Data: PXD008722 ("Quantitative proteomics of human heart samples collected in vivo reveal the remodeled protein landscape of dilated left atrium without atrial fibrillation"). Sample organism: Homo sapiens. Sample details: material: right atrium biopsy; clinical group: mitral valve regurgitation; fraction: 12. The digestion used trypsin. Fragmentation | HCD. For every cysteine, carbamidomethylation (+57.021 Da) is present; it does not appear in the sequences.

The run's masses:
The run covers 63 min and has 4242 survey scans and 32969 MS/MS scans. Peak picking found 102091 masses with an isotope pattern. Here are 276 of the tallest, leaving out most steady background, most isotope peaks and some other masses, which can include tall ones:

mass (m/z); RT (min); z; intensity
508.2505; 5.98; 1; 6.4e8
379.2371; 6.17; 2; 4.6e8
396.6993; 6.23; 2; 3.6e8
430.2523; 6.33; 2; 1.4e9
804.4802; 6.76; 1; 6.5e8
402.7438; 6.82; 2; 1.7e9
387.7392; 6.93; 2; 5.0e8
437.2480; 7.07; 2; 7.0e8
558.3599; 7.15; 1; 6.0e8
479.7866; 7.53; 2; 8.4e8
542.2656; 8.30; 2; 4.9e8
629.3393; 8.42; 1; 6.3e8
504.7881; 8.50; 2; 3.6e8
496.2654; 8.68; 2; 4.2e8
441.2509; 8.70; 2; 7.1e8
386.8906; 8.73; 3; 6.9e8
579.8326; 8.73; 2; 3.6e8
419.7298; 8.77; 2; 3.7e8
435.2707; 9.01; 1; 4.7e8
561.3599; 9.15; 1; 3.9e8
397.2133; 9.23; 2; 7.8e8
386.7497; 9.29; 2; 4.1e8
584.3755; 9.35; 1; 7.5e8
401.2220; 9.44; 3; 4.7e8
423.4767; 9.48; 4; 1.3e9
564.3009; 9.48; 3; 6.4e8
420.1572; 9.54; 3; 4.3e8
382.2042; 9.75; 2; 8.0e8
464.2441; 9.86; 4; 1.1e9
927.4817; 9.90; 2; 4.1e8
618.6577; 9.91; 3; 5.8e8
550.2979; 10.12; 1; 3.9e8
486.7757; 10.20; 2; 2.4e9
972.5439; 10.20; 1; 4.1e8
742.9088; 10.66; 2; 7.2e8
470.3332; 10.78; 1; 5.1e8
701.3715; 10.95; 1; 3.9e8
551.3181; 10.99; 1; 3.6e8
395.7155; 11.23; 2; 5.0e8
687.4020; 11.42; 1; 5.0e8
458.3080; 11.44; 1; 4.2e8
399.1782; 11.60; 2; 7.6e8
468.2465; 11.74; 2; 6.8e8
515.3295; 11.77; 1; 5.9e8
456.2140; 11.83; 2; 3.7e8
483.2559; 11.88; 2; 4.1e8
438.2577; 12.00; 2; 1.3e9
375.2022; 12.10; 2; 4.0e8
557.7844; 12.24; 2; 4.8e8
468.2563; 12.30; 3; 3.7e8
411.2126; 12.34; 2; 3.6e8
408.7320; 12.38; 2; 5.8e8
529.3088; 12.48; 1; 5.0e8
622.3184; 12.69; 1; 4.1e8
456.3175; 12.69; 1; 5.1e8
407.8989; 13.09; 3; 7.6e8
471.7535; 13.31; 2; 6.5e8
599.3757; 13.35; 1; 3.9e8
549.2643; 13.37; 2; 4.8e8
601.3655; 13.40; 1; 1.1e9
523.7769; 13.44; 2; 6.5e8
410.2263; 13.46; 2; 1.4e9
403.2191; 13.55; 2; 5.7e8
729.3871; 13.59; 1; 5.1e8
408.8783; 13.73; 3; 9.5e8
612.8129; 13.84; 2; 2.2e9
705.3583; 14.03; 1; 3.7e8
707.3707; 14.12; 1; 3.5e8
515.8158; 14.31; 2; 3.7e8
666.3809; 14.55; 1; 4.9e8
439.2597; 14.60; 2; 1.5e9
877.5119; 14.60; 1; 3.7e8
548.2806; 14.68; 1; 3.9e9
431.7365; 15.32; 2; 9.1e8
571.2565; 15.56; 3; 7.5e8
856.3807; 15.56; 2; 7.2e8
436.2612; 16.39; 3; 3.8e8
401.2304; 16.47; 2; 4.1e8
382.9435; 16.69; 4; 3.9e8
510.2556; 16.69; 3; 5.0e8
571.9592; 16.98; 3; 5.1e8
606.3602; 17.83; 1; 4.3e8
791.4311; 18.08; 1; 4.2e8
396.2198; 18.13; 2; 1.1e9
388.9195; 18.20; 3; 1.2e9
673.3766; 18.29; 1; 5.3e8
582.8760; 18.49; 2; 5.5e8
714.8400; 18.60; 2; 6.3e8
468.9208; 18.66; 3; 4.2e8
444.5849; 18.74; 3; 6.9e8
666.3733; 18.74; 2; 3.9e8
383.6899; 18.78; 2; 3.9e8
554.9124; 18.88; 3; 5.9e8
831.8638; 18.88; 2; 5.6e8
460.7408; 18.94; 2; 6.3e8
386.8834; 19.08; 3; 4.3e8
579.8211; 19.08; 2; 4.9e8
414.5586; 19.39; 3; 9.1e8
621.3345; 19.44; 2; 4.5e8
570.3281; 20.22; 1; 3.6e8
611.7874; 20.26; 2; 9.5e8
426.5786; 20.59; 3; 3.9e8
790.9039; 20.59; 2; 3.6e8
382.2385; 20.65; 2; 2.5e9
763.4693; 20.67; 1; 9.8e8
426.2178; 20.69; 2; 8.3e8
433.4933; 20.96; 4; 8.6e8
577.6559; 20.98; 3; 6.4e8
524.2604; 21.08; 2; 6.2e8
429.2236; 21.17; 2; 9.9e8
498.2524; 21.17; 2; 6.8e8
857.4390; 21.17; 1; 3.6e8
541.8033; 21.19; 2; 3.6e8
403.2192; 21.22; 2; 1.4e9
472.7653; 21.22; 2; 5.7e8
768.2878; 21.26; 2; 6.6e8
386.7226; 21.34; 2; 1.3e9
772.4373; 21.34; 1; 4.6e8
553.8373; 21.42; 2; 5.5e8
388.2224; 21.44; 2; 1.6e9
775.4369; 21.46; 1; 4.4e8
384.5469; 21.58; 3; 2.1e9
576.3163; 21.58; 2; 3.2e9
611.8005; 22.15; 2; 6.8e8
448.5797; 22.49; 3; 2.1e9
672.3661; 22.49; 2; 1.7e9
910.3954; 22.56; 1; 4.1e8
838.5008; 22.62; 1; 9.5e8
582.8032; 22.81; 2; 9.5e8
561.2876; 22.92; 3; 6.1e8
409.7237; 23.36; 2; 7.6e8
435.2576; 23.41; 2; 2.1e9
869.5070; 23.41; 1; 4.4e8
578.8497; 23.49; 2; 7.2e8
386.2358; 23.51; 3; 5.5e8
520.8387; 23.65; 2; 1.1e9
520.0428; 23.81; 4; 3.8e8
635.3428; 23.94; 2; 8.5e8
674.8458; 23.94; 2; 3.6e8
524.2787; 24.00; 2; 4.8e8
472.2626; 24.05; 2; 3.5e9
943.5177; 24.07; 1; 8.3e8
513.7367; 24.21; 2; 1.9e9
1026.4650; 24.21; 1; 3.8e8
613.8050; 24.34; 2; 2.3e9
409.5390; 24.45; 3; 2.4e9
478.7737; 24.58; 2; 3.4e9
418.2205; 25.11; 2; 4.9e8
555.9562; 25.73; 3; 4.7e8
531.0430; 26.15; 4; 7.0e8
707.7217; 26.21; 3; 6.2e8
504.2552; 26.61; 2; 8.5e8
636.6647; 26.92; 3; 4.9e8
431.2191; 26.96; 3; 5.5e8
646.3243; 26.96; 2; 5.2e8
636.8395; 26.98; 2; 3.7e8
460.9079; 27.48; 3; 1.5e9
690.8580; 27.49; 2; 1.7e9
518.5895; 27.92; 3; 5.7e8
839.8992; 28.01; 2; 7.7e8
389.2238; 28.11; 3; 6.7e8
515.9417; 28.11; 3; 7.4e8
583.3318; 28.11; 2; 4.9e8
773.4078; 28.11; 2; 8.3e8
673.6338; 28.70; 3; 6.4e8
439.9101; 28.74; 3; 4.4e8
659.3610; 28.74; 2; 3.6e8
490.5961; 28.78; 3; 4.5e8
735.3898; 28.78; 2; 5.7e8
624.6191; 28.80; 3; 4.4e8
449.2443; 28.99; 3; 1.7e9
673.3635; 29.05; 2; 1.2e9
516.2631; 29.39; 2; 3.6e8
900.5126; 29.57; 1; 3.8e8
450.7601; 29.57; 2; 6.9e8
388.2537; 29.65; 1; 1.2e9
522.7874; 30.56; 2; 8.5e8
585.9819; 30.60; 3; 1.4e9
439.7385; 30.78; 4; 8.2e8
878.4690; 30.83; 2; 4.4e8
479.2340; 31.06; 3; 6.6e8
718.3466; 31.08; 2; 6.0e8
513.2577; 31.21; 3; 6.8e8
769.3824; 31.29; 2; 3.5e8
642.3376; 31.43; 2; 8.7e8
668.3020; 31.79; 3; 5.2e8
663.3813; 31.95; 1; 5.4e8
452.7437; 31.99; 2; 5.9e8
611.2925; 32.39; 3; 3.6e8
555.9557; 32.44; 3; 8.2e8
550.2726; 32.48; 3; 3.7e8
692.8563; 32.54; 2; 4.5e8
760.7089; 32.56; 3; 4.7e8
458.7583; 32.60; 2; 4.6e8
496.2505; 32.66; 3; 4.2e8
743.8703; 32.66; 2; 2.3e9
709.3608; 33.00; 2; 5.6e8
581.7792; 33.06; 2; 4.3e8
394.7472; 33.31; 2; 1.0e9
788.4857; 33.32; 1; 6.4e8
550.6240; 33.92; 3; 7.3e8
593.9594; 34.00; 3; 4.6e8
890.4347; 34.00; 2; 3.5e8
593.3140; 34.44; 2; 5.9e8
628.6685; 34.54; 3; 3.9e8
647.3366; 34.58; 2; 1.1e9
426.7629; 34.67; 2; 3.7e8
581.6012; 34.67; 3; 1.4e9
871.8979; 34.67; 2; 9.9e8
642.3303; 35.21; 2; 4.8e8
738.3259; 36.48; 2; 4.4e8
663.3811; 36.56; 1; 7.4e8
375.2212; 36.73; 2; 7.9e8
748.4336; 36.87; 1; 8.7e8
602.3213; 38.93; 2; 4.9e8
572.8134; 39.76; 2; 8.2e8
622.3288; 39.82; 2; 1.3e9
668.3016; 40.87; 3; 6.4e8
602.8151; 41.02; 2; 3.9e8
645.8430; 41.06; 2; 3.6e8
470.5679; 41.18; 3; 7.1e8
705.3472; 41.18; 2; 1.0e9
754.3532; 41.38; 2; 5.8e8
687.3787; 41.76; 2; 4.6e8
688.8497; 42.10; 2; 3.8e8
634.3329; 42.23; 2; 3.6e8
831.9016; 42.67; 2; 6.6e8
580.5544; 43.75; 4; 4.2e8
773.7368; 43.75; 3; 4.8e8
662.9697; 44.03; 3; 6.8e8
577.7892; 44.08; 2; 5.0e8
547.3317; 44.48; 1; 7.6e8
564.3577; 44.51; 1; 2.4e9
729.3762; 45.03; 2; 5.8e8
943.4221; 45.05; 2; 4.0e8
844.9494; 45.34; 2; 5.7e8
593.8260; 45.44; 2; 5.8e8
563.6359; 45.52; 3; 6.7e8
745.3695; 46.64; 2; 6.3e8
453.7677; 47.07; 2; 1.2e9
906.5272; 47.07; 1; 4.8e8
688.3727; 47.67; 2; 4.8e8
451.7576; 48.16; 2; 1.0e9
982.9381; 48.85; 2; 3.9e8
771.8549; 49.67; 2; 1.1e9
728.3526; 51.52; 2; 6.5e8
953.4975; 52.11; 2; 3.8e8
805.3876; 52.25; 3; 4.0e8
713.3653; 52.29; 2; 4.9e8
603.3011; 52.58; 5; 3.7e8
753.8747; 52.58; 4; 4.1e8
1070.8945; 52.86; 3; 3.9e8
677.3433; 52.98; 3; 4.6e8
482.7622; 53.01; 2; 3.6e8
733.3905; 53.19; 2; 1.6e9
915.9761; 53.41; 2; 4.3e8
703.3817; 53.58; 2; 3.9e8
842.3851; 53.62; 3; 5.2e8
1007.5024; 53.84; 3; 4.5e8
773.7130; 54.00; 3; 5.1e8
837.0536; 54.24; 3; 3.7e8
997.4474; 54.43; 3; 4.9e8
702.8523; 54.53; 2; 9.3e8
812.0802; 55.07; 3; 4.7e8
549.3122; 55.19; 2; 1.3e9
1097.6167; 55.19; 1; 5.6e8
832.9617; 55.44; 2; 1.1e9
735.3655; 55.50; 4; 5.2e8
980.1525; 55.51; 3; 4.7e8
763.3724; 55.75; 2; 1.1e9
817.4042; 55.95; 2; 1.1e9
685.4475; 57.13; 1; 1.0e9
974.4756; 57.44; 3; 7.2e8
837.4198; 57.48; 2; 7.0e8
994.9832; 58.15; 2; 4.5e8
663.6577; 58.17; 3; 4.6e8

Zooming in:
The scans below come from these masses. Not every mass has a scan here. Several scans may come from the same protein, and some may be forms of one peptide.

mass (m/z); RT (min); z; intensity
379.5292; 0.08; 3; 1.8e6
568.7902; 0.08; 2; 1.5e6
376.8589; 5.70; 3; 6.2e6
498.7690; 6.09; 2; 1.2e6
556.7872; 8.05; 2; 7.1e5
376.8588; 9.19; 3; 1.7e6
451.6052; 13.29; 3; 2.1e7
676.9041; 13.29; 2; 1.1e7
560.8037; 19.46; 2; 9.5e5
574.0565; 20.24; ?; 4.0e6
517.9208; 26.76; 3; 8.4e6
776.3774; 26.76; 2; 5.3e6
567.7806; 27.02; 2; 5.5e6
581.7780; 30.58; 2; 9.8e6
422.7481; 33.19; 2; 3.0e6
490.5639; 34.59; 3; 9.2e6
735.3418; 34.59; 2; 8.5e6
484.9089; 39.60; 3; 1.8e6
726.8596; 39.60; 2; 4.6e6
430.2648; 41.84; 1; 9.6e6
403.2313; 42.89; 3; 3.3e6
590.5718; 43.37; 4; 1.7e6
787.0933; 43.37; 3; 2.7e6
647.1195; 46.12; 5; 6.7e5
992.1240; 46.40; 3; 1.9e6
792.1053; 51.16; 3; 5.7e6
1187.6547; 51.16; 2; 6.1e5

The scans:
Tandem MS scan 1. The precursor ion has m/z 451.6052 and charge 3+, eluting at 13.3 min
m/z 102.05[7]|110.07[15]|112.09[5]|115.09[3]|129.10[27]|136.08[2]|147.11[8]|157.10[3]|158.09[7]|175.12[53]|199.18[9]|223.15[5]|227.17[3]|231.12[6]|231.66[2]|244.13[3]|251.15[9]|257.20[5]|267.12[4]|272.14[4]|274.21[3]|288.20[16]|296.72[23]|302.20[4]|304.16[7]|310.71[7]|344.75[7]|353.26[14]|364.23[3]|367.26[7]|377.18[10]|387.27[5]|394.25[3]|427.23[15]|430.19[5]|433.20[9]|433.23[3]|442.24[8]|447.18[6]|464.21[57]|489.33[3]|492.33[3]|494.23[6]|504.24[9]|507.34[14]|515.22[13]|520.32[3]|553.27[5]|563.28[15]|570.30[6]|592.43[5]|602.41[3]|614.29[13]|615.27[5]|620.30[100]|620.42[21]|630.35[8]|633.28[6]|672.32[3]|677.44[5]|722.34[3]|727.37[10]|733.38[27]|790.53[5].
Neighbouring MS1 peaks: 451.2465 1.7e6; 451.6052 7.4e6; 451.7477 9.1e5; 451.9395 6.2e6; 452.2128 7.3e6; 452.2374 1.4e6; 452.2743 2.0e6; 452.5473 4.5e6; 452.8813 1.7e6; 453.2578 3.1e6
Hits:
1) KKHLLIGVSSDR | 0.99
Fragment assignments: {"620.30": "y6", "464.21": "y4", "175.12": "y1", "129.10": "b2++", "733.38": "y7", "620.42": "b5", "110.07": "immonium H", "563.28": "y5", "507.34": "b4", "377.18": "y3", "199.18": "internal LL-CO", "251.15": "internal HL", "310.71": "b5++", "158.09": "y1-NH3", "367.26": "b6++", "447.18": "y4-NH3", "223.15": "internal HL-CO", "592.43": "a5", "257.20": "b2", "790.53": "b7", "112.09": "immonium R-NH3", "302.20": "b5-NH3++", "272.14": "y2-H2O", "602.41": "b5-H2O", "364.23": "internal HLL", "489.33": "b4-H2O", "394.25": "b3", "157.10": "internal GV", "492.33": "internal KHLL", "244.13": "internal GVS", "227.17": "internal LL"}

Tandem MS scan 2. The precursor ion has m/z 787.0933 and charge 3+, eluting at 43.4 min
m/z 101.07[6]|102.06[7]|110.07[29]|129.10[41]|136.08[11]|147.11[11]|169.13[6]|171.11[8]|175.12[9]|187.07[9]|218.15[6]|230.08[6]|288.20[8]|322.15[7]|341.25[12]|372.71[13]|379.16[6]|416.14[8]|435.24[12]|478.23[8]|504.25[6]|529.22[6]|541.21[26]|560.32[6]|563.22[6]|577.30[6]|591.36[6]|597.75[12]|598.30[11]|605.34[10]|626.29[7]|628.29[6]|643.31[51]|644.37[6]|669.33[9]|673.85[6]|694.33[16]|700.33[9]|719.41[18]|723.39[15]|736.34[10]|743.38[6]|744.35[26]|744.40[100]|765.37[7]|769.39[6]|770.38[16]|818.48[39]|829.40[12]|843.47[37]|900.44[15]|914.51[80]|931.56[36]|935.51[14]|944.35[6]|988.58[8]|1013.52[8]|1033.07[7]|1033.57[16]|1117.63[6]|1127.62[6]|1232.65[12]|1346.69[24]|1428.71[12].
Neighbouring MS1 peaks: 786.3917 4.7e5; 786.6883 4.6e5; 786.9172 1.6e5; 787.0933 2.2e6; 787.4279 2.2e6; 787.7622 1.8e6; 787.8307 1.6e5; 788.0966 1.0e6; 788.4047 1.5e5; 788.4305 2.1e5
Hits:
1) KIVSYQVIGEDNVAVPSHLYK | 0.99
Fragment assignments: {"744.40": "y6", "914.51": "y8", "129.10": "y1-H2O", "818.48": "b7", "843.47": "y7", "931.56": "b8", "110.07": "immonium H", "1346.69": "b12", "719.41": "b6", "723.39": "b13++", "372.71": "y6++", "1232.65": "b11", "1428.71": "y13", "435.24": "internal PSHL", "341.25": "b3", "147.11": "y1", "598.30": "internal PSHLY", "136.08": "immonium Y", "187.07": "internal GE", "171.11": "internal IG", "988.58": "b9", "416.14": "internal GEDN", "478.23": "internal VSYQ", "322.15": "internal PSH", "102.06": "immonium E", "560.32": "y4", "1127.62": "y10", "379.16": "internal SYQ", "1117.63": "b10", "230.08": "internal DN", "673.85": "b12++", "101.07": "immonium Q"}

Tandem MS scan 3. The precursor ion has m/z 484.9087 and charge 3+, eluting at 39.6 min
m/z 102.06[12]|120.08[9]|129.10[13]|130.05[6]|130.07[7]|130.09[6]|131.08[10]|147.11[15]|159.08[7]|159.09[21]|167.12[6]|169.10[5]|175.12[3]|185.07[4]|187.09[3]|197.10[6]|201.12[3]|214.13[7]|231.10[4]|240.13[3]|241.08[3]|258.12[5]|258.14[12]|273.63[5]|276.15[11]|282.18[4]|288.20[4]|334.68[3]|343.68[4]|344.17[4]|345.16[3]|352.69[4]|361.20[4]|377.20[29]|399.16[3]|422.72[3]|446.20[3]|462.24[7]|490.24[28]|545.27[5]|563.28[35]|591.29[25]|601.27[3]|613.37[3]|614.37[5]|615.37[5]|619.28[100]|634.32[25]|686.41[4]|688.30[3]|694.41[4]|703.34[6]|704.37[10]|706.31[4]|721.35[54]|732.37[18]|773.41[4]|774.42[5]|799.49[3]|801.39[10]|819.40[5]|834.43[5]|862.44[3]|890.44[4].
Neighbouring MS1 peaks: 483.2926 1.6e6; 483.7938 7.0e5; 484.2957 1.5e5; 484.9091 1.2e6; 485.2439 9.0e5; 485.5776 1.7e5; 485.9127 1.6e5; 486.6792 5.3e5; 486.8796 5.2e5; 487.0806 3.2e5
Hits:
1) GRFEELSAWTEK | 0.99
Fragment assignments: {"619.28": "b5", "721.35": "y6", "563.28": "y4", "377.20": "y3", "490.24": "b4", "634.32": "y5", "591.29": "a5", "159.09": "immonium W", "732.37": "b6", "147.11": "y1", "129.10": "y1-H2O", "102.06": "immonium E", "258.14": "y2-H2O", "276.15": "y2", "131.08": "internal SA-CO", "704.37": "a6", "801.39": "b7-H2O", "120.08": "immonium F", "159.08": "internal SA", "214.13": "b2", "462.24": "a4", "197.10": "b2-NH3", "130.09": "y1-NH3", "703.34": "y6-H2O", "273.63": "y4-NH3++", "834.43": "y7", "819.40": "b7", "545.27": "y4-H2O", "258.12": "internal AW", "344.17": "b3-NH3", "361.20": "b3", "231.10": "internal TE", "890.44": "b8", "345.16": "internal SAW", "862.44": "a8", "446.20": "internal SAWT", "201.12": "internal LS", "601.27": "b5-H2O"}

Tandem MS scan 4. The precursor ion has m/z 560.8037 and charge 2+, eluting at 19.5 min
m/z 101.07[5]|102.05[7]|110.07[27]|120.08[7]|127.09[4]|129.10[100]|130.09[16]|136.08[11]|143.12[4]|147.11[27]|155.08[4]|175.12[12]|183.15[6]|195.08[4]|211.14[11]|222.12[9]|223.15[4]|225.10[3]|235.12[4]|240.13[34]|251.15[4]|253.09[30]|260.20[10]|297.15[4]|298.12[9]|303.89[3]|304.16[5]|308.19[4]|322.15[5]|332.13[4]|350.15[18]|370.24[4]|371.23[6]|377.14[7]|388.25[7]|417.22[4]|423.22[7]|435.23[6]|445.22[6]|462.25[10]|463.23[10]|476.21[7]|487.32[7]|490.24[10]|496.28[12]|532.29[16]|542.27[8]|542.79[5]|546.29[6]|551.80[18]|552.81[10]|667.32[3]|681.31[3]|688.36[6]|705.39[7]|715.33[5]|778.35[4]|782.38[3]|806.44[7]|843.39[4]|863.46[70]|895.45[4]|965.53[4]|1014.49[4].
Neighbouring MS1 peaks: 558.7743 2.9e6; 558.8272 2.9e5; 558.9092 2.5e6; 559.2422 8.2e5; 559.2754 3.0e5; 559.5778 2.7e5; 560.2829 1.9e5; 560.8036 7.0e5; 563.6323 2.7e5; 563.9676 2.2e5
Hits:
1) EKGTW[Dioxidation]VQLK | 0.90
Fragment assignments: {"129.10": "y1-H2O", "863.46": "y7", "240.13": "b2-H2O", "147.11": "y1", "551.80": "prec-H2O++", "130.09": "y1-NH3", "496.28": "y8++", "260.20": "y2", "806.44": "y6", "102.05": "a1", "476.21": "internal GTW[Dioxidation]V", "377.14": "internal GTW[Dioxidation]", "705.39": "y5", "388.25": "y3", "487.32": "y4", "688.36": "y5-NH3", "371.23": "y3-NH3", "101.07": "immonium Q", "715.33": "b6-H2O", "370.24": "y3-H2O", "843.39": "b7-H2O", "297.15": "b3-H2O"}

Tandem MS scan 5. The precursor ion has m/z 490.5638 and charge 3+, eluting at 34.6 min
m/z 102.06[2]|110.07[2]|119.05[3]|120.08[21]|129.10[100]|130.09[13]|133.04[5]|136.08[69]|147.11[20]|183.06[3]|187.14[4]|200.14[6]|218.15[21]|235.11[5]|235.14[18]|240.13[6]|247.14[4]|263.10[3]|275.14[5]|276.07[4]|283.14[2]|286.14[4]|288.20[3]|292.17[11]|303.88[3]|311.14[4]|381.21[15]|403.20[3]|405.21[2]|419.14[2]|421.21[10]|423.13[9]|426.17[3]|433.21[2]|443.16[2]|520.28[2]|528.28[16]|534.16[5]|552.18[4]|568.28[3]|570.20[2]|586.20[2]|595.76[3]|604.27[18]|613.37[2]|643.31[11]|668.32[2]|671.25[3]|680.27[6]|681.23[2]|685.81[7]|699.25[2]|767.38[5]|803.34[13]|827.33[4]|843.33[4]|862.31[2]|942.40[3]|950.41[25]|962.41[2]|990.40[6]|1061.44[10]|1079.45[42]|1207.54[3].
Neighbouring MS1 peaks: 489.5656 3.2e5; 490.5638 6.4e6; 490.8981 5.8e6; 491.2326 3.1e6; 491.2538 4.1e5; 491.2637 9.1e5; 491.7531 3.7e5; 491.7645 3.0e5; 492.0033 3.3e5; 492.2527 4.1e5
Hits:
1) VYKEFCDFYAK | 0.99
Fragment assignments: {"129.10": "y1-H2O", "136.08": "immonium Y", "1079.45": "y8", "950.41": "y7", "120.08": "immonium F", "218.15": "y2", "147.11": "y1", "235.14": "a2", "604.27": "y9++", "528.28": "y4", "381.21": "y3", "130.09": "y1-NH3", "803.34": "y6", "292.17": "internal YK", "643.31": "y5", "1061.44": "y8-H2O", "421.21": "internal YKE", "423.13": "internal FCD", "685.81": "y10++", "200.14": "y2-H2O", "235.11": "internal YA", "133.04": "immonium C(cam)", "276.07": "internal CD", "552.18": "internal EFCD", "311.14": "internal FY", "426.17": "internal DFY", "263.10": "internal DF", "595.76": "y9-NH3++", "403.20": "internal YKE-H2O", "942.40": "b7", "1207.54": "y9", "568.28": "internal YKEF", "102.06": "immonium E", "283.14": "internal FY-CO", "405.21": "internal KEF", "570.20": "internal FCDF", "520.28": "b4", "586.20": "internal CDFY"}

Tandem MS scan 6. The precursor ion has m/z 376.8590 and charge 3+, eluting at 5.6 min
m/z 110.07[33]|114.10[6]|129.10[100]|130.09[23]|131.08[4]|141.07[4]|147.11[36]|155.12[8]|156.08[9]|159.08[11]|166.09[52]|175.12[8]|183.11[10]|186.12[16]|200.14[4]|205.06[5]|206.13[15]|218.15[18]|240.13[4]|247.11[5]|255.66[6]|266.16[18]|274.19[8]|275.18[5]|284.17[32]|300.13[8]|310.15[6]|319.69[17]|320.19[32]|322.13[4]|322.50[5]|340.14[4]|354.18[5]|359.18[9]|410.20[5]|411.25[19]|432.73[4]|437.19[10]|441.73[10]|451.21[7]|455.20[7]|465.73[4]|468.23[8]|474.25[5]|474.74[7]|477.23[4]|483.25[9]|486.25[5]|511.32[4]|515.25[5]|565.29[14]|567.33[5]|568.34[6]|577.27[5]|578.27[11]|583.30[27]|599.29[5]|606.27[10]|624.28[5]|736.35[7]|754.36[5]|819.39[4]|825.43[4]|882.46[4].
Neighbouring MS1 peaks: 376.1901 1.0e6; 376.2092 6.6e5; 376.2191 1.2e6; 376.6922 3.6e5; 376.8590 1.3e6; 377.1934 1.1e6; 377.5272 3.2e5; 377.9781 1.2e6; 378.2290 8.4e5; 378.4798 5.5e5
Hits:
1) VM[Oxidation]GGGKPW[Oxidation]HK | 0.75
Fragment assignments: {"129.10": "y1-H2O", "147.11": "y1", "110.07": "immonium H", "284.17": "y2", "583.30": "y4", "130.09": "y1-NH3", "266.16": "y2-H2O", "565.29": "y4-H2O", "183.11": "b2-CH4SO", "437.19": "internal PW[Oxidation]H", "441.73": "y8++", "483.25": "y9-CH4SO++", "468.23": "y3-H2O", "486.25": "y3", "515.25": "y9++", "247.11": "b2", "354.18": "b5-CH4SO", "882.46": "y8", "825.43": "y7", "240.13": "b3-CH4SO"}

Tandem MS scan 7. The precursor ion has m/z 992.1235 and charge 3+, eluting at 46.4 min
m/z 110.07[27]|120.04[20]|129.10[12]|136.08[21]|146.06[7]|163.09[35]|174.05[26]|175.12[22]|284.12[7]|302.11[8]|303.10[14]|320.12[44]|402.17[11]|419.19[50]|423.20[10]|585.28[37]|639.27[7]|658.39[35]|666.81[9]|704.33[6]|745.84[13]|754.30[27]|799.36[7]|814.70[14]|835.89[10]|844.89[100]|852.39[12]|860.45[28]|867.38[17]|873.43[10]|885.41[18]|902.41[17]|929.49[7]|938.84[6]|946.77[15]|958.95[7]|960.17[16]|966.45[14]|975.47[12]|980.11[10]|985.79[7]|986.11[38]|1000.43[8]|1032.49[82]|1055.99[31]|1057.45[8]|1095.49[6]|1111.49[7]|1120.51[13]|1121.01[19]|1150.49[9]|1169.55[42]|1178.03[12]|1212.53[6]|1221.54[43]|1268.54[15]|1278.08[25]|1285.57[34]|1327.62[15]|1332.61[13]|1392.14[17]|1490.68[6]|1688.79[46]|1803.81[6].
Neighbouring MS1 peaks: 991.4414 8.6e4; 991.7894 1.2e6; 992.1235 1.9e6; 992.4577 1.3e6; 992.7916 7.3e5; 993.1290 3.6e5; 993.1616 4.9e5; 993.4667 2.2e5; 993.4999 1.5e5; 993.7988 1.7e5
Hits: unidentified

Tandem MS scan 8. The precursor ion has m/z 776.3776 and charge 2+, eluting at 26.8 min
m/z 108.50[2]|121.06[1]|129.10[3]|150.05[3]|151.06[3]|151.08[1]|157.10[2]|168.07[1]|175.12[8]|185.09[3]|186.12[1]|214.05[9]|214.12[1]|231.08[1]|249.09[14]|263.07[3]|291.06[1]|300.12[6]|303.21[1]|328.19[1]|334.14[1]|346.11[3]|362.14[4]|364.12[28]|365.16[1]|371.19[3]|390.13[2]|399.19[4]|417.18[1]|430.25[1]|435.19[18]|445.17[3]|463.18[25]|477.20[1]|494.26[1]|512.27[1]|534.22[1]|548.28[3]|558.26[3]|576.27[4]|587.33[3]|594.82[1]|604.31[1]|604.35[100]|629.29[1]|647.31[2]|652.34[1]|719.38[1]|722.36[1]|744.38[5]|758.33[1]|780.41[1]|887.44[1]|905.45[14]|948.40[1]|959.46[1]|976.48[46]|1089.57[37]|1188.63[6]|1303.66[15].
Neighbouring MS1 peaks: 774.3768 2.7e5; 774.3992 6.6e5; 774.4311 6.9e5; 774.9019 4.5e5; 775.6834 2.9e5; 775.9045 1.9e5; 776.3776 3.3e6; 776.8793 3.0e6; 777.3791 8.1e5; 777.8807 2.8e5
Hits:
1) TM[Oxidation]DVIAEGDPGFKR | 0.99
Fragment assignments: {"604.35": "y5", "976.48": "y9", "1089.57": "y10", "364.12": "b3", "463.18": "b4", "435.19": "a4", "1303.66": "y12", "905.45": "y8", "249.09": "b2", "175.12": "y1", "1188.63": "y11", "300.12": "b3-CH4SO", "744.38": "prec-CH4SO++", "362.14": "internal M[Oxidation]DV", "576.27": "b5", "399.19": "b4-CH4SO", "346.11": "b3-H2O", "445.17": "b4-H2O", "587.33": "y5-NH3", "371.19": "internal IAEG", "185.09": "b2-CH4SO", "263.07": "internal M[Oxidation]D", "558.26": "b5-H2O", "548.28": "a5", "647.31": "b6", "629.29": "b6-H2O", "719.38": "y6", "512.27": "b5-CH4SO", "430.25": "internal PGFK", "948.40": "b9", "231.08": "b2-H2O", "303.21": "y2", "594.82": "y11++", "417.18": "internal DPGF", "887.44": "y8-H2O", "652.34": "y12++", "959.46": "y9-NH3", "328.19": "internal DVI", "758.33": "b7-H2O"}

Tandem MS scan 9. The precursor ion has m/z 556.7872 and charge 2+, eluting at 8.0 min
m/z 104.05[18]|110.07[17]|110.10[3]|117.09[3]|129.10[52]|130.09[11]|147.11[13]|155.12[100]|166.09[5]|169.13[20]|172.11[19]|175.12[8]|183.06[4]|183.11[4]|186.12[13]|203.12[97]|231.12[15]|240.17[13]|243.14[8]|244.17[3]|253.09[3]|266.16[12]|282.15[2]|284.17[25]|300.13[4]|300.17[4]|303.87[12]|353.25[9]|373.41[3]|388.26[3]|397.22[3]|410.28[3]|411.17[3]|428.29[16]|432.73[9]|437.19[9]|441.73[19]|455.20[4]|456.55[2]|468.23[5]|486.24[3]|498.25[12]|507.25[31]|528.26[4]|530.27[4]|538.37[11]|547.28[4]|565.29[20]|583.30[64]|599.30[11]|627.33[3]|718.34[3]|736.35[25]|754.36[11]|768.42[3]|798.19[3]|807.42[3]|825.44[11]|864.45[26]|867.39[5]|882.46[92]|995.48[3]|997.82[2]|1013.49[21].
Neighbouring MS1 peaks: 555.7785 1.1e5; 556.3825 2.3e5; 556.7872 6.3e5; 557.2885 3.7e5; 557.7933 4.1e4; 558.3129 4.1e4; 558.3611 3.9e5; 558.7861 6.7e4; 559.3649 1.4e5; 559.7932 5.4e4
Hits:
1) VMGGGKPW[Oxidation]HK | 0.75
Fragment assignments: {"203.12": "a2", "882.46": "y8", "583.30": "y4", "129.10": "y1-H2O", "507.25": "y9++", "284.17": "y2", "1013.49": "y9", "565.29": "y4-H2O", "441.73": "y8++", "104.05": "immonium M", "110.07": "immonium H", "231.12": "b2", "147.11": "y1", "186.12": "internal GK", "266.16": "y2-H2O", "825.44": "y7", "130.09": "y1-NH3", "437.19": "internal PW[Oxidation]H", "243.14": "internal GGK", "468.23": "y3-H2O", "300.17": "internal GGGK", "300.13": "internal PW[Oxidation]", "530.27": "b6", "768.42": "y6", "486.24": "y3", "627.33": "b7"}

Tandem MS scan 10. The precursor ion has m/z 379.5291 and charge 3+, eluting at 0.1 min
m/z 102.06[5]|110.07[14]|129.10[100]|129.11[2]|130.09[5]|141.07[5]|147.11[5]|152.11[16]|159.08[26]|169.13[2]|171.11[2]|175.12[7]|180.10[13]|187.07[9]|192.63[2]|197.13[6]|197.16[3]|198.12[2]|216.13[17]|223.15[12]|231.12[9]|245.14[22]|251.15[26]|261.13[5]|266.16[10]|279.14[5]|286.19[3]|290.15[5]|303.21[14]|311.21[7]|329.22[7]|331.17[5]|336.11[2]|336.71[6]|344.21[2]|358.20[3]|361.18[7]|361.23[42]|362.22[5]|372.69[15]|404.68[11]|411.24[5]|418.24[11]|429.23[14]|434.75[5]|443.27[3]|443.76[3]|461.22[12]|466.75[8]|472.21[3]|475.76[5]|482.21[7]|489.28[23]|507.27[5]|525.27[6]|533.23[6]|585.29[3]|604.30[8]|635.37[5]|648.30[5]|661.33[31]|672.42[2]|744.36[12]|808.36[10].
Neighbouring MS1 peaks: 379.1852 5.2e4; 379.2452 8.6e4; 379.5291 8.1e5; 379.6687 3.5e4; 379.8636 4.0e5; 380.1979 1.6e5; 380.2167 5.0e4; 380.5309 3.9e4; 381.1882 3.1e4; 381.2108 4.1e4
Hits:
1) SKIM[Oxidation]GDADRK | 0.99
Fragment assignments: {"129.10": "y1-H2O", "661.33": "y6", "489.28": "y4", "245.14": "y4++", "216.13": "b2", "152.11": "y2++", "372.69": "y7-CH4SO++", "303.21": "y2", "429.23": "y8-CH4SO++", "744.36": "y7-CH4SO", "461.22": "y8++", "404.68": "y7++", "418.24": "y3", "808.36": "y7", "604.30": "y5", "311.21": "b3-H2O", "329.22": "b3", "525.27": "y9++", "331.17": "y6++", "147.11": "y1", "130.09": "y1-NH3", "648.30": "b6", "358.20": "prec-CH4SO+++", "286.19": "y2-NH3", "198.12": "b2-H2O"}

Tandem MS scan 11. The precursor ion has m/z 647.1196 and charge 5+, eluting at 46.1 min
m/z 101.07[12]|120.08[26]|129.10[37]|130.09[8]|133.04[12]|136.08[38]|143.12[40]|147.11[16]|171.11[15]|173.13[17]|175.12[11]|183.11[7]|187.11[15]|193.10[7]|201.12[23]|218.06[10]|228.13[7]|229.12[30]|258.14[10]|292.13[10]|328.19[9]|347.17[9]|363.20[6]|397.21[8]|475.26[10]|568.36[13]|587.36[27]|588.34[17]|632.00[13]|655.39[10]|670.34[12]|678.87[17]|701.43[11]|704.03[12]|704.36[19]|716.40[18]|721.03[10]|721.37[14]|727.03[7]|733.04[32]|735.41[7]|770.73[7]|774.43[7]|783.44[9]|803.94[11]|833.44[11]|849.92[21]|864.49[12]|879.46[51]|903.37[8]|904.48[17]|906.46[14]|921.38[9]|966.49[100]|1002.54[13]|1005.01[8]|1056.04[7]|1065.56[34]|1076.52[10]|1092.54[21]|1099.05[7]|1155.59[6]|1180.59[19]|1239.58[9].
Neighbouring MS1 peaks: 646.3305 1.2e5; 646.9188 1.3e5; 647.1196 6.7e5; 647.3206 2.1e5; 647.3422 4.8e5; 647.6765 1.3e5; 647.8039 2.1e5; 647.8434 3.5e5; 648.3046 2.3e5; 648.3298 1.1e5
Hits:
1) GIGYGQGAGCLSTDTGEHLGLQFQQSPKPAR at M+1 | 0.90
Fragment assignments: {"143.12": "a2", "136.08": "immonium Y", "733.04": "y20+++", "120.08": "immonium F", "704.36": "y19+++ isotope", "678.87": "y12++", "171.11": "b2", "568.36": "y5", "632.00": "y17+++", "704.03": "y19+++", "670.34": "y18+++", "133.04": "immonium C(cam)", "101.07": "immonium Q", "803.94": "y14++", "175.12": "y1", "655.39": "y6", "783.44": "y7", "921.38": "b10", "1005.01": "y18++", "903.37": "b10-H2O", "228.13": "b3", "770.73": "y21+++", "1099.05": "y20++", "735.41": "y13++", "1155.59": "y21++"}

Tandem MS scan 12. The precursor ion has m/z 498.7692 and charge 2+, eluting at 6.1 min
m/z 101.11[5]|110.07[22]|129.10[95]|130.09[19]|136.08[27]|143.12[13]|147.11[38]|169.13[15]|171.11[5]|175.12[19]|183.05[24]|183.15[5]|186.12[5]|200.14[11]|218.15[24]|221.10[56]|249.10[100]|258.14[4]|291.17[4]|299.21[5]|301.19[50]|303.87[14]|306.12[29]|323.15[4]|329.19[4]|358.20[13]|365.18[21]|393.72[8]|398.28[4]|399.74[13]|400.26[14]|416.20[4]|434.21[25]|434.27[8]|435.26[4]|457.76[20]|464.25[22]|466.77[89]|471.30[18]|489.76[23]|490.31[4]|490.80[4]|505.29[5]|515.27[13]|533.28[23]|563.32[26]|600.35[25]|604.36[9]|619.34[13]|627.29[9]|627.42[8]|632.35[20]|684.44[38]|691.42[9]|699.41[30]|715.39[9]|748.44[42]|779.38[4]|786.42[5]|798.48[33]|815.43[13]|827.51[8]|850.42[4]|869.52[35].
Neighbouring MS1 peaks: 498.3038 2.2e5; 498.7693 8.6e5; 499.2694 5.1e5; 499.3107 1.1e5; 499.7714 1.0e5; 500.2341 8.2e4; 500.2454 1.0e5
Hits:
1) [Gln->pyro-Glu]-QHGKVVM[Oxidation]AK | 0.99
Fragment assignments: {"249.10": "b2", "129.10": "y1-H2O", "466.77": "prec-CH4SO++", "221.10": "a2", "301.19": "y3-CH4SO", "748.44": "y7", "147.11": "y1", "684.44": "y7-CH4SO", "306.12": "b3", "563.32": "y5", "434.21": "b4", "218.15": "y2", "533.28": "b5", "489.76": "prec-H2O++", "464.25": "y4", "110.07": "immonium H", "365.18": "y3", "632.35": "b6", "130.09": "y1-NH3", "400.26": "y4-CH4SO", "515.27": "b5-H2O", "200.14": "y2-H2O", "604.36": "a6", "691.42": "y6", "715.39": "b7-CH4SO", "627.42": "y6-CH4SO", "505.29": "a5", "786.42": "b8-CH4SO", "101.11": "immonium K", "186.12": "internal GK", "416.20": "b4-H2O", "850.42": "b8", "779.38": "b7"}

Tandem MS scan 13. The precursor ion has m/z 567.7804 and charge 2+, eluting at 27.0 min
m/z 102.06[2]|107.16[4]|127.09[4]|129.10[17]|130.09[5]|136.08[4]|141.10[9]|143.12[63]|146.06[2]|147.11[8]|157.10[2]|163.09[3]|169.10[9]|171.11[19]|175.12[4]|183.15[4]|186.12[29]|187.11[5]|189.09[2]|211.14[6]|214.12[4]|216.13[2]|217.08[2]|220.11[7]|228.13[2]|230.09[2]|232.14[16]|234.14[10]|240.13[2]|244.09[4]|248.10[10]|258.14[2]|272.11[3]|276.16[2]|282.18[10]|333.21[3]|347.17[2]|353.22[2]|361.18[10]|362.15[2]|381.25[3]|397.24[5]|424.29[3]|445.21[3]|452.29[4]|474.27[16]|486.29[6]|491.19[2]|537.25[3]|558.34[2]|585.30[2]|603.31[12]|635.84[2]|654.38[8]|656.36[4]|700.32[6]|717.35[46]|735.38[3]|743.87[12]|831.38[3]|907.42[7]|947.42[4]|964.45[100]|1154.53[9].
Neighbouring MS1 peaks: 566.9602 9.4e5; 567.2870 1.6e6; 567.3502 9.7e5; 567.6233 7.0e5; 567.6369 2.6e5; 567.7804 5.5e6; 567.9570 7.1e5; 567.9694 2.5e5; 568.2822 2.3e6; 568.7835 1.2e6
Hits:
1) AVGW[Trp->Kynurenin]NELEGR | 0.90
Fragment assignments: {"964.45": "y8", "143.12": "a2", "717.35": "y6", "171.11": "b2", "129.10": "internal VG-CO", "232.14": "y2", "474.27": "y4", "603.31": "y5", "361.18": "y3", "248.10": "internal GW[Trp->Kynurenin]", "907.42": "y7", "220.11": "internal GW[Trp->Kynurenin]-CO", "700.32": "y6-NH3", "175.12": "y1", "947.42": "y8-NH3", "244.09": "internal NE", "445.21": "y7-H2O++", "102.06": "immonium E", "585.30": "y5-H2O", "228.13": "b3", "491.19": "internal GW[Trp->Kynurenin]NE", "362.15": "internal GW[Trp->Kynurenin]N", "347.17": "internal VGW[Trp->Kynurenin]", "157.10": "internal VG"}

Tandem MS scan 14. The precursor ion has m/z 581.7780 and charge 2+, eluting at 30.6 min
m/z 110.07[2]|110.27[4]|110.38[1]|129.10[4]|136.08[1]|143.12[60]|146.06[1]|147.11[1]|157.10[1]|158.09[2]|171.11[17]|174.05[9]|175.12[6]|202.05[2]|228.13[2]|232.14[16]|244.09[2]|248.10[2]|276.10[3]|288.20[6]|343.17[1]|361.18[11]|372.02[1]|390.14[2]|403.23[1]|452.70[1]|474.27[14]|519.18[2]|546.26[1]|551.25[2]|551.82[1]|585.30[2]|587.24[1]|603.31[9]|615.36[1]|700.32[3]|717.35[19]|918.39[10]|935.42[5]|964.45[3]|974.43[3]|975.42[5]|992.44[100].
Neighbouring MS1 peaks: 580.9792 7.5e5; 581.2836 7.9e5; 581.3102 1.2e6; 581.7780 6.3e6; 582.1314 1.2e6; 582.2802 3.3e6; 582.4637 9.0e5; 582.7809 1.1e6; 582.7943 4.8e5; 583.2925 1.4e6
Against scan 13, this peptide measures about 28.00 Da heavier. Recurring here: scan 13's b2, b3, y1, y2, y3, y4, y5 and y6. Moved by the same mass: scan 13's y7 to 935.42, y8 to 992.44.
Hits:
1) AVGW[Dioxidation]NELEGR | 0.90
Fragment assignments: {"992.44": "y8", "143.12": "a2", "717.35": "y6", "171.11": "b2", "232.14": "y2", "474.27": "y4", "361.18": "y3", "918.39": "y7-NH3", "603.31": "y5", "175.12": "y1", "935.42": "y7", "975.42": "y8-NH3", "129.10": "internal VG-CO", "700.32": "y6-NH3", "974.43": "y8-H2O", "276.10": "internal GW[Dioxidation]", "244.09": "internal NE", "519.18": "internal GW[Dioxidation]NE", "585.30": "y5-H2O", "228.13": "b3", "390.14": "internal GW[Dioxidation]N", "248.10": "internal GW[Dioxidation]-CO", "158.09": "y1-NH3", "343.17": "y3-H2O", "546.26": "y9++", "157.10": "internal VG"}

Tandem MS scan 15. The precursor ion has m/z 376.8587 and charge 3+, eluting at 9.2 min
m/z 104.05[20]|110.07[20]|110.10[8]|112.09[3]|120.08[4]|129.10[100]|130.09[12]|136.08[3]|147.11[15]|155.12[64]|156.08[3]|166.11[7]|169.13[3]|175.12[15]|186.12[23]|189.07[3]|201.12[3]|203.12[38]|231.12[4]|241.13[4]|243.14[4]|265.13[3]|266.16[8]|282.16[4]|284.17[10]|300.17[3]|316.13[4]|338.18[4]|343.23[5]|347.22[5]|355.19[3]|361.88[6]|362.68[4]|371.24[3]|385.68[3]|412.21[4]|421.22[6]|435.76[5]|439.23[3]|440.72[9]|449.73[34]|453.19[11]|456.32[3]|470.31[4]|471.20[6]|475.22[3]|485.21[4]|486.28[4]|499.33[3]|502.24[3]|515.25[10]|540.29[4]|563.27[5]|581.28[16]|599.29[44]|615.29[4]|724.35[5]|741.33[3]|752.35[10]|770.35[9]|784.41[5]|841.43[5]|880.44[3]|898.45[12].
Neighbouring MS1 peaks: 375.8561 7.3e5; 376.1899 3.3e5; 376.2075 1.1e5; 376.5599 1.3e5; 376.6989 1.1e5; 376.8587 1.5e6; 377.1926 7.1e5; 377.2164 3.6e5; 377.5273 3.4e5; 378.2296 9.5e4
Hits:
1) VMGGGKPW[Dioxidation]HK | 0.90
Fragment assignments: {"129.10": "y1-H2O", "599.29": "y4", "203.12": "a2", "449.73": "y8++", "104.05": "immonium M", "110.07": "immonium H", "581.28": "y4-H2O", "147.11": "y1", "898.45": "y8", "130.09": "y1-NH3", "453.19": "internal PW[Dioxidation]H", "515.25": "y9++", "284.17": "y2", "266.16": "y2-H2O", "421.22": "y7++", "784.41": "y6", "841.43": "y7", "485.21": "y3-NH3", "243.14": "internal GGK", "231.12": "b2", "300.17": "internal GGGK", "502.24": "y3"}

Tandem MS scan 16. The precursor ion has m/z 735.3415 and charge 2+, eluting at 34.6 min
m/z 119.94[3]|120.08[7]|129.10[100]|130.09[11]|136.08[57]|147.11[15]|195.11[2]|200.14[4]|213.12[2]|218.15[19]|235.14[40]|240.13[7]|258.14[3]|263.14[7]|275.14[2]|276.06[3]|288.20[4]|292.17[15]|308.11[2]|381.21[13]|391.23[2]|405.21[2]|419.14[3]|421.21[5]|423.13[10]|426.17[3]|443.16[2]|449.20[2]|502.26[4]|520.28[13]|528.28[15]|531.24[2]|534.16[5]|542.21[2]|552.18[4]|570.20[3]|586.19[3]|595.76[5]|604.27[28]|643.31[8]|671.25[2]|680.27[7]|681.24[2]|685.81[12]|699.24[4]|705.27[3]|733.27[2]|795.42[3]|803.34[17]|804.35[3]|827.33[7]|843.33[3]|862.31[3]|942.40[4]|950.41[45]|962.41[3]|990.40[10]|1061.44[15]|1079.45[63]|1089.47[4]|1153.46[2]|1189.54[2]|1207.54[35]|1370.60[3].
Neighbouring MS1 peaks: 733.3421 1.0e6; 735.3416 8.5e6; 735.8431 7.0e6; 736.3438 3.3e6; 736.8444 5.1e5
The same neutral mass as scan 5, in a different charge state and at about the same time. Shared peaks include scan 5's y4, y5, y6, y7, y8, y9, y9++ and y10++.
Hits:
1) VYKEFCDFYAK | 0.99
Fragment assignments: {"129.10": "y1-H2O", "1079.45": "y8", "136.08": "immonium Y", "950.41": "y7", "235.14": "a2", "1207.54": "y9", "604.27": "y9++", "218.15": "y2", "803.34": "y6", "528.28": "y4", "147.11": "y1", "292.17": "internal YK", "1061.44": "y8-H2O", "520.28": "b4", "381.21": "y3", "685.81": "y10++", "130.09": "y1-NH3", "423.13": "internal FCD", "643.31": "y5", "263.14": "b2", "120.08": "immonium F", "240.13": "internal KE-H2O", "595.76": "y9-NH3++", "421.21": "internal YKE", "1089.47": "b8", "200.14": "y2-H2O", "552.18": "internal EFCD", "502.26": "b4-H2O", "942.40": "b7", "276.06": "internal CD", "1370.60": "y10", "586.19": "internal CDFY", "570.20": "internal FCDF", "258.14": "internal KE", "426.17": "internal DFY", "308.11": "internal FC", "391.23": "b3", "405.21": "internal KEF", "1189.54": "y9-H2O"}

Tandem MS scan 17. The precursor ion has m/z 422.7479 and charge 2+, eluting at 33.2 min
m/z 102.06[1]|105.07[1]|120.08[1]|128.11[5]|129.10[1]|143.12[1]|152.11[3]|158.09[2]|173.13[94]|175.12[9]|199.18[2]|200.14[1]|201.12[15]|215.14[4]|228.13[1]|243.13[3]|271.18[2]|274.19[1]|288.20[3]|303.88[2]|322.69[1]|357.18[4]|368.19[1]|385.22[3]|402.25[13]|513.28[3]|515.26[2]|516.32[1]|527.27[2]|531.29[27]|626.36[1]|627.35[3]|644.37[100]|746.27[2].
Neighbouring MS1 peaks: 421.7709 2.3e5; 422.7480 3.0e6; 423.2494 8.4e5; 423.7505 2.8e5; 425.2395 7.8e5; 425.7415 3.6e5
Hits:
1) SILENLR | 0.85
Fragment assignments: {"644.37": "y5", "173.13": "a2", "531.29": "y4", "201.12": "b2", "402.25": "y3", "175.12": "y1", "357.18": "internal LEN", "215.14": "internal LE-CO", "627.35": "y5-NH3", "243.13": "internal LE", "385.22": "y3-NH3", "288.20": "y2", "513.28": "y4-H2O", "271.18": "y2-NH3", "158.09": "y1-NH3", "200.14": "internal NL-CO", "626.36": "y5-H2O", "228.13": "internal NL", "322.69": "y5++", "102.06": "immonium E"}

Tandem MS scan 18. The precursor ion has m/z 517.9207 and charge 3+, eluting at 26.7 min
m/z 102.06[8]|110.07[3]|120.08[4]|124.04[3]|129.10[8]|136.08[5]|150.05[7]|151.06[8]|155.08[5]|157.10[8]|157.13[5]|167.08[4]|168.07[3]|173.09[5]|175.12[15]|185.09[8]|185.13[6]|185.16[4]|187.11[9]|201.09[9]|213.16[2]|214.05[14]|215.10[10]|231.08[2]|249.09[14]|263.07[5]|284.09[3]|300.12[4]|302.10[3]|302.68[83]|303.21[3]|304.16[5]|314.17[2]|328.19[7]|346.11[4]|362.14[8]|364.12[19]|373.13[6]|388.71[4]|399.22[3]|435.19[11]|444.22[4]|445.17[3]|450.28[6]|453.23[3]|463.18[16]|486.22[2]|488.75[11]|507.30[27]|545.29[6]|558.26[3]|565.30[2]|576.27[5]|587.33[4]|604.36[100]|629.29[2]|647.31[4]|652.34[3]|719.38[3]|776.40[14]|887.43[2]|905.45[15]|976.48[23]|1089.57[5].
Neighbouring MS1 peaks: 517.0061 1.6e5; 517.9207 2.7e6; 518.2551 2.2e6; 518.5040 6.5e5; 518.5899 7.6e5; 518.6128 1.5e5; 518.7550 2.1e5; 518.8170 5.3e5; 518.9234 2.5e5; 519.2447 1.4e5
The same neutral mass as scan 8, in a different charge state and at about the same time. Shared peaks include scan 8's y1, y2, y5, y6, y8, y9, y10 and y12++.
Hits:
1) TM[Oxidation]DVIAEGDPGFKR | 0.99
Fragment assignments: {"604.36": "y5", "302.68": "y5++", "507.30": "y4", "976.48": "y9", "364.12": "b3", "463.18": "b4", "905.45": "y8", "175.12": "y1", "776.40": "y7", "249.09": "b2", "488.75": "y9++", "435.19": "a4", "215.10": "internal DV", "187.11": "internal DV-CO", "201.09": "internal AE", "185.09": "b2-CH4SO", "102.06": "immonium E", "362.14": "internal M[Oxidation]DV", "328.19": "internal DVI", "185.13": "internal IA", "545.29": "y10++", "373.13": "internal AEGD", "450.28": "y3", "263.07": "internal M[Oxidation]D", "576.27": "b5", "1089.57": "y10", "173.09": "internal AE-CO", "157.13": "internal IA-CO", "155.08": "internal PG", "185.16": "internal VI-CO", "300.12": "b3-CH4SO", "444.22": "y8-H2O++", "647.31": "b6", "120.08": "immonium F", "346.11": "b3-H2O", "587.33": "y5-NH3", "388.71": "y7++", "453.23": "y8++", "445.17": "b4-H2O", "303.21": "y2", "399.22": "internal DVIA", "302.10": "internal EGD", "652.34": "y12++", "284.09": "internal EGD-H2O", "719.38": "y6", "558.26": "b5-H2O", "629.29": "b6-H2O", "231.08": "b2-H2O", "213.16": "internal VI", "887.43": "y8-H2O", "314.17": "internal IAE"}

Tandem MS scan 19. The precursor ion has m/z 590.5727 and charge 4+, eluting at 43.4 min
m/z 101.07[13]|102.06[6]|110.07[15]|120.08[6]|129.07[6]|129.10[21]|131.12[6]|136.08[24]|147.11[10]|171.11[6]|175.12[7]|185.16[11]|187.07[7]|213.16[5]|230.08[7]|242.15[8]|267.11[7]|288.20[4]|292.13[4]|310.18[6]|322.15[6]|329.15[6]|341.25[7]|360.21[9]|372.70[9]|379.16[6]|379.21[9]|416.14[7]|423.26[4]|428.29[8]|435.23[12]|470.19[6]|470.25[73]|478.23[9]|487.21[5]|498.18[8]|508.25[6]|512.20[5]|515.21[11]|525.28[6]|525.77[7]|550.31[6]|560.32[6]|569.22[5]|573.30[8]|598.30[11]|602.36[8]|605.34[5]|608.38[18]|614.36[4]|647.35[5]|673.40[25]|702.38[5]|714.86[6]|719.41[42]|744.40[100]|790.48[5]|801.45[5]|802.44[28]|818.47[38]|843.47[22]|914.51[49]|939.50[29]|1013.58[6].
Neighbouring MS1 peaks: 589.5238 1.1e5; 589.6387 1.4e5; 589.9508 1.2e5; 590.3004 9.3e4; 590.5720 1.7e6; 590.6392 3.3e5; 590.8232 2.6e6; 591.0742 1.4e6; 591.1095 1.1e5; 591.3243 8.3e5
Same neutral mass as scan 2, in a different charge state and at about the same time. Shared peaks include that scan's b6, b7, y1, y4, y6, y6++, y7 and y8.
Hits:
1) KIVSYQVIGEDNVAVPSHLYK | 0.99
Fragment assignments: {"744.40": "y6", "914.51": "y8", "719.41": "b6", "818.47": "b7", "136.08": "immonium Y", "843.47": "y7", "129.10": "y1-H2O", "110.07": "immonium H", "101.07": "immonium Q", "435.23": "internal PSHL", "185.16": "internal IV-CO", "598.30": "internal PSHLY", "147.11": "y1", "372.70": "y6++", "478.23": "internal VSYQ", "360.21": "b6++", "428.29": "b4", "187.07": "internal GE", "341.25": "b3", "416.14": "internal GEDN", "230.08": "internal DN", "1013.58": "y9", "560.32": "y4", "102.06": "immonium E", "379.16": "internal SYQ", "171.11": "internal IG", "310.18": "y2", "329.15": "internal DNV", "322.15": "internal PSH", "714.86": "y13++", "550.31": "b10-H2O++", "702.38": "b6-NH3", "801.45": "b7-NH3", "790.48": "a7", "647.35": "y5", "213.16": "internal IV", "423.26": "y3", "292.13": "internal YQ"}

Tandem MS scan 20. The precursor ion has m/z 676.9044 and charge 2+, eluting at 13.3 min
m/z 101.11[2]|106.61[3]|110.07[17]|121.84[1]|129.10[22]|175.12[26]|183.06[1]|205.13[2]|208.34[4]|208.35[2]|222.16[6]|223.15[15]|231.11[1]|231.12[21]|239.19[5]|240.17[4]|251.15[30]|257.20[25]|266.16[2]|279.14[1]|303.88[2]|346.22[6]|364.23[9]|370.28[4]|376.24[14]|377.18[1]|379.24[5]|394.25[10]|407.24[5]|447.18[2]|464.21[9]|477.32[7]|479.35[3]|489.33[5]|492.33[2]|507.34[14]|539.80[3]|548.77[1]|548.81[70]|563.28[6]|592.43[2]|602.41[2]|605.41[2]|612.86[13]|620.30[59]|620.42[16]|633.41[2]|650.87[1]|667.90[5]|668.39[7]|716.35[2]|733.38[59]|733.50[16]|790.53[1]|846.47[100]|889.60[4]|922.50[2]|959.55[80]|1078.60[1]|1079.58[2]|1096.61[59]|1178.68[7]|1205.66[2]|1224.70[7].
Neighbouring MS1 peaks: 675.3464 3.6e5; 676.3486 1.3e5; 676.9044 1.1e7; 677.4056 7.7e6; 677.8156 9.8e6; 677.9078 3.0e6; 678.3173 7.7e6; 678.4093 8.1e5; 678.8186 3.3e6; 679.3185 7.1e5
The same neutral mass as scan 1, in a different charge state and at about the same time. Recurring here: scan 1's b5, b7, y1, y3, y4, y5, y6 and y7.
Hits:
1) KKHLLIGVSSDR | 0.99
Fragment assignments: {"846.47": "y8", "959.55": "y9", "548.81": "y10++", "1096.61": "y10", "620.30": "y6", "733.38": "y7", "251.15": "internal HL", "175.12": "y1", "257.20": "b2", "110.07": "immonium H", "620.42": "b5", "733.50": "b6", "223.15": "internal HL-CO", "376.24": "b3-H2O", "507.34": "b4", "612.86": "y11++", "394.25": "b3", "364.23": "internal HLL", "464.21": "y4", "668.39": "prec-NH3++", "477.32": "internal HLLI", "1224.70": "y11", "1178.68": "b11", "563.28": "y5", "667.90": "prec-H2O++", "489.33": "b4-H2O", "239.19": "b2-H2O", "379.24": "internal KHL", "889.60": "b8", "240.17": "b2-NH3", "539.80": "y10-H2O++", "479.35": "a4", "592.43": "a5", "266.16": "internal KH", "492.33": "internal KHLL", "716.35": "y7-NH3", "101.11": "a1", "447.18": "y4-NH3", "602.41": "b5-H2O", "1079.58": "y10-NH3", "377.18": "y3", "790.53": "b7", "1078.60": "y10-H2O"}

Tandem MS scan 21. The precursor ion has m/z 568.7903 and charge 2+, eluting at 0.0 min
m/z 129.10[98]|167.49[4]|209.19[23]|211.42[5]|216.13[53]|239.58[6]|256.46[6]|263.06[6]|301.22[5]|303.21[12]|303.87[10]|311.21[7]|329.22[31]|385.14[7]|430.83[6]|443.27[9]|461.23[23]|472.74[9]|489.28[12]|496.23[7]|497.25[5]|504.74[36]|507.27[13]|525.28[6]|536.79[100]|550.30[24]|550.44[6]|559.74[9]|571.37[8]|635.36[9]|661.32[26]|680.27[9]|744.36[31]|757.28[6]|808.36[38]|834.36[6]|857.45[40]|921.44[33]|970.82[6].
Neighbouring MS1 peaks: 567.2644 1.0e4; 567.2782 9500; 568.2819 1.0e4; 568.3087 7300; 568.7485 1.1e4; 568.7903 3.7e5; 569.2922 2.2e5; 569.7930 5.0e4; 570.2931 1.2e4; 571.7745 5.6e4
The same neutral mass as scan 10, at another charge and at about the same time. The peaks in common include scan 10's b2, b3, y2, y4, y6, y7, y8++ and y9++.
Hits:
1) SKIM[Oxidation]GDADRK | 0.99
Fragment assignments: {"536.79": "prec-CH4SO++", "129.10": "y1-H2O", "216.13": "b2", "857.45": "y8-CH4SO", "808.36": "y7", "921.44": "y8", "744.36": "y7-CH4SO", "329.22": "b3", "661.32": "y6", "461.23": "y8++", "489.28": "y4", "303.21": "y2", "311.21": "b3-H2O", "834.36": "b8", "525.28": "y9++", "301.22": "a3"}

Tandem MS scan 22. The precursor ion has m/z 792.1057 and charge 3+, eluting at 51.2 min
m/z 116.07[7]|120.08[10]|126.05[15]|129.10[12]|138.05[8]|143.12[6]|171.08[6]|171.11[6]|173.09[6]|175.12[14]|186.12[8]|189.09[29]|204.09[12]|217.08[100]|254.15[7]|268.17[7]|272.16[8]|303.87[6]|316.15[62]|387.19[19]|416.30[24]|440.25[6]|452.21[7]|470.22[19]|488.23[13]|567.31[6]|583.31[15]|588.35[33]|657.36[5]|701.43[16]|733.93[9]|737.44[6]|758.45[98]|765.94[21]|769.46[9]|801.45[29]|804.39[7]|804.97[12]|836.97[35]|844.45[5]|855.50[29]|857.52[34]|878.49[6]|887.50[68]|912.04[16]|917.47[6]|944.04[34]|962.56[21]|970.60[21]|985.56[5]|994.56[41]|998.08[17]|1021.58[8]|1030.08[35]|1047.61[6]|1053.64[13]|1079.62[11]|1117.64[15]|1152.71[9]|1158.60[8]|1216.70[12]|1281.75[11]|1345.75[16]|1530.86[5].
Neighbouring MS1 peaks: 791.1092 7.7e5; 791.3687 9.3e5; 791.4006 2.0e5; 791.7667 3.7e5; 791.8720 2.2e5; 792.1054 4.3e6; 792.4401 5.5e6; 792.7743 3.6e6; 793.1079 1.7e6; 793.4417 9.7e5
Hits:
1) SEVATLTAAGKEVM[Oxidation]LVGIGDKIR | 0.99
Fragment assignments: {"217.08": "b2", "758.45": "y7", "887.50": "y17++", "316.15": "b3", "994.56": "y19++", "1030.08": "y20++", "836.97": "y16++", "944.04": "y18++", "857.52": "y8", "588.35": "y5", "855.50": "y17-CH4SO++", "801.45": "y15++", "189.09": "a2", "416.30": "y3", "962.56": "y19-CH4SO++", "765.94": "y14++", "970.60": "y9", "387.19": "b4", "470.22": "b5-H2O", "998.08": "y20-CH4SO++", "912.04": "y18-CH4SO++", "1345.75": "y12", "701.43": "y6", "1117.64": "y10", "583.31": "b6-H2O", "175.12": "y1", "1053.64": "y10-CH4SO", "488.23": "b5", "1216.70": "y11", "804.97": "y16-CH4SO++", "1281.75": "y12-CH4SO", "1079.62": "y21++", "1152.71": "y11-CH4SO", "733.93": "y14-CH4SO++", "769.46": "y15-CH4SO++", "272.16": "internal VAT", "1021.58": "y20-NH3++", "186.12": "internal GK", "1158.60": "b12", "254.15": "internal VAT-H2O", "1047.61": "y21-CH4SO++", "173.09": "internal AT", "878.49": "y17-H2O++", "143.12": "internal VA-CO", "171.11": "internal VA", "985.56": "y19-H2O++", "1530.86": "y14"}

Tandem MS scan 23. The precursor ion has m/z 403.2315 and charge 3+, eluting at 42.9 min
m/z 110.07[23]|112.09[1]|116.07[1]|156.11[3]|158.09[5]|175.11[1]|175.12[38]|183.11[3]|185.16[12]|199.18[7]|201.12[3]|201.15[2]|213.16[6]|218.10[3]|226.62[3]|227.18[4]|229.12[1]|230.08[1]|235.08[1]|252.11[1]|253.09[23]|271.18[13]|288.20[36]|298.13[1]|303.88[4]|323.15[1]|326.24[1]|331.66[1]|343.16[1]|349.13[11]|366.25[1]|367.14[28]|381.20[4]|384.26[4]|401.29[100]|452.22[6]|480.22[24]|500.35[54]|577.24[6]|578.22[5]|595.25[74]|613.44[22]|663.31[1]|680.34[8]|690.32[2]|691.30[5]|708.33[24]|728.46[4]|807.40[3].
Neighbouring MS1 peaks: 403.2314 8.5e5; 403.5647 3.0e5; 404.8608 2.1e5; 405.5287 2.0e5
Hits:
1) HN[Deamidated]NLDLVIIR | 0.75
2) HNN[Deamidated]LDLVIIR | 0.20
Same sequence; the site is what is uncertain.
Fragment assignments (top candidate): {"401.29": "y3", "595.25": "b5", "500.35": "y4", "175.12": "y1", "288.20": "y2", "367.14": "b3", "708.33": "b6", "480.22": "b4", "110.07": "immonium H", "253.09": "b2", "613.44": "y5", "271.18": "y2-NH3", "185.16": "internal LV-CO", "349.13": "b3-H2O", "680.34": "a6", "199.18": "internal II-CO", "213.16": "internal LV", "452.22": "a4", "577.24": "b5-H2O", "578.22": "b5-NH3", "158.09": "y1-NH3", "691.30": "b6-NH3", "384.26": "y3-NH3", "227.18": "internal II", "728.46": "y6", "201.12": "internal LD-CO", "807.40": "b7", "201.15": "y3++", "690.32": "b6-H2O", "112.09": "immonium R-NH3", "343.16": "internal N[Deamidated]NL", "229.12": "internal LD", "230.08": "internal N[Deamidated]N", "326.24": "internal LVI", "235.08": "b2-H2O", "298.13": "b5++"}

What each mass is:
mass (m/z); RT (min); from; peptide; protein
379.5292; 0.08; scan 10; SKIM[Oxidation]GDADRK; EXOG
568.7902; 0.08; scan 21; SKIM[Oxidation]GDADRK; EXOG
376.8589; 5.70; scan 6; VM[Oxidation]GGGKPW[Oxidation]HK (uncertain); CSRP3, if the peptide is right
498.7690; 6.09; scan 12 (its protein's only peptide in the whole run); [Gln->pyro-Glu]-QHGKVVM[Oxidation]AK; TXN2 (rests on one peptide)
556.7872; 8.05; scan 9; VMGGGKPW[Oxidation]HK (uncertain); CSRP3, if the peptide is right
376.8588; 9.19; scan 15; VMGGGKPW[Dioxidation]HK; CSRP3
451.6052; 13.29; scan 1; KKHLLIGVSSDR; ATP5F1C
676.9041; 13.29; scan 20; KKHLLIGVSSDR; ATP5F1C
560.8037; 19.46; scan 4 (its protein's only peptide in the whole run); EKGTW[Dioxidation]VQLK; RPL21 (rests on one peptide)
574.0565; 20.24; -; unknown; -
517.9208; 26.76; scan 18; TM[Oxidation]DVIAEGDPGFKR; FAM114A2
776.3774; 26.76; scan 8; TM[Oxidation]DVIAEGDPGFKR; FAM114A2
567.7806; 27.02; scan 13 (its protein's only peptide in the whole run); AVGW[Trp->Kynurenin]NELEGR; PCBD1 (rests on one peptide)
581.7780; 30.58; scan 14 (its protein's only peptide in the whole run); AVGW[Dioxidation]NELEGR; PCBD1 (rests on one peptide)
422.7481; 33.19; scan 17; SILENLR; FGB
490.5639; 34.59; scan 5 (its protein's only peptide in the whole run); VYKEFCDFYAK; LIMS3 (or a close relative) (rests on one peptide)
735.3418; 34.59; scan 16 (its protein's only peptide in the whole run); VYKEFCDFYAK; LIMS3 (or a close relative) (rests on one peptide)
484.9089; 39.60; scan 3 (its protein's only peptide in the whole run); GRFEELSAWTEK; OPTN (rests on one peptide)
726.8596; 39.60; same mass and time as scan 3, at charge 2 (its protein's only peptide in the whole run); GRFEELSAWTEK; OPTN (rests on one peptide)
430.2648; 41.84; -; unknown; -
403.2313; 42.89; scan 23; HN[Deamidated]NLDLVIIR (site uncertain); IDH3B
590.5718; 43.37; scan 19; KIVSYQVIGEDNVAVPSHLYK; EXOG
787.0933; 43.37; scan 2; KIVSYQVIGEDNVAVPSHLYK; EXOG
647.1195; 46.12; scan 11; GIGYGQGAGCLSTDTGEHLGLQFQQSPKPAR at M+1; CSRP3
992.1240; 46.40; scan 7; unknown; -
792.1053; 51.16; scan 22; SEVATLTAAGKEVM[Oxidation]LVGIGDKIR; ATP5F1C
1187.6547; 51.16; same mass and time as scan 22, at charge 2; SEVATLTAAGKEVM[Oxidation]LVGIGDKIR; ATP5F1C

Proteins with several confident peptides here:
- Scans 1, 20 and 22: 2 peptides of ATP synthase F(1) complex subunit gamma, mitochondrial (ATP5F1C, P36542). These scans cover residues 89-100 and 116-138 of its 298 residues.
- Scans 2, 10, 19 and 21: 2 peptides of Nuclease EXOG, mitochondrial (EXOG, Q9Y2C4). These scans cover residues 101-110 and 210-230 of its 368 residues.
- Scans 11 and 15: 2 peptides of Cysteine and glycine-rich protein 3 (CSRP3, P50461). These scans cover residues 70-100 and 133-142 of its 194 residues. Scans 6 and 9 may belong here too.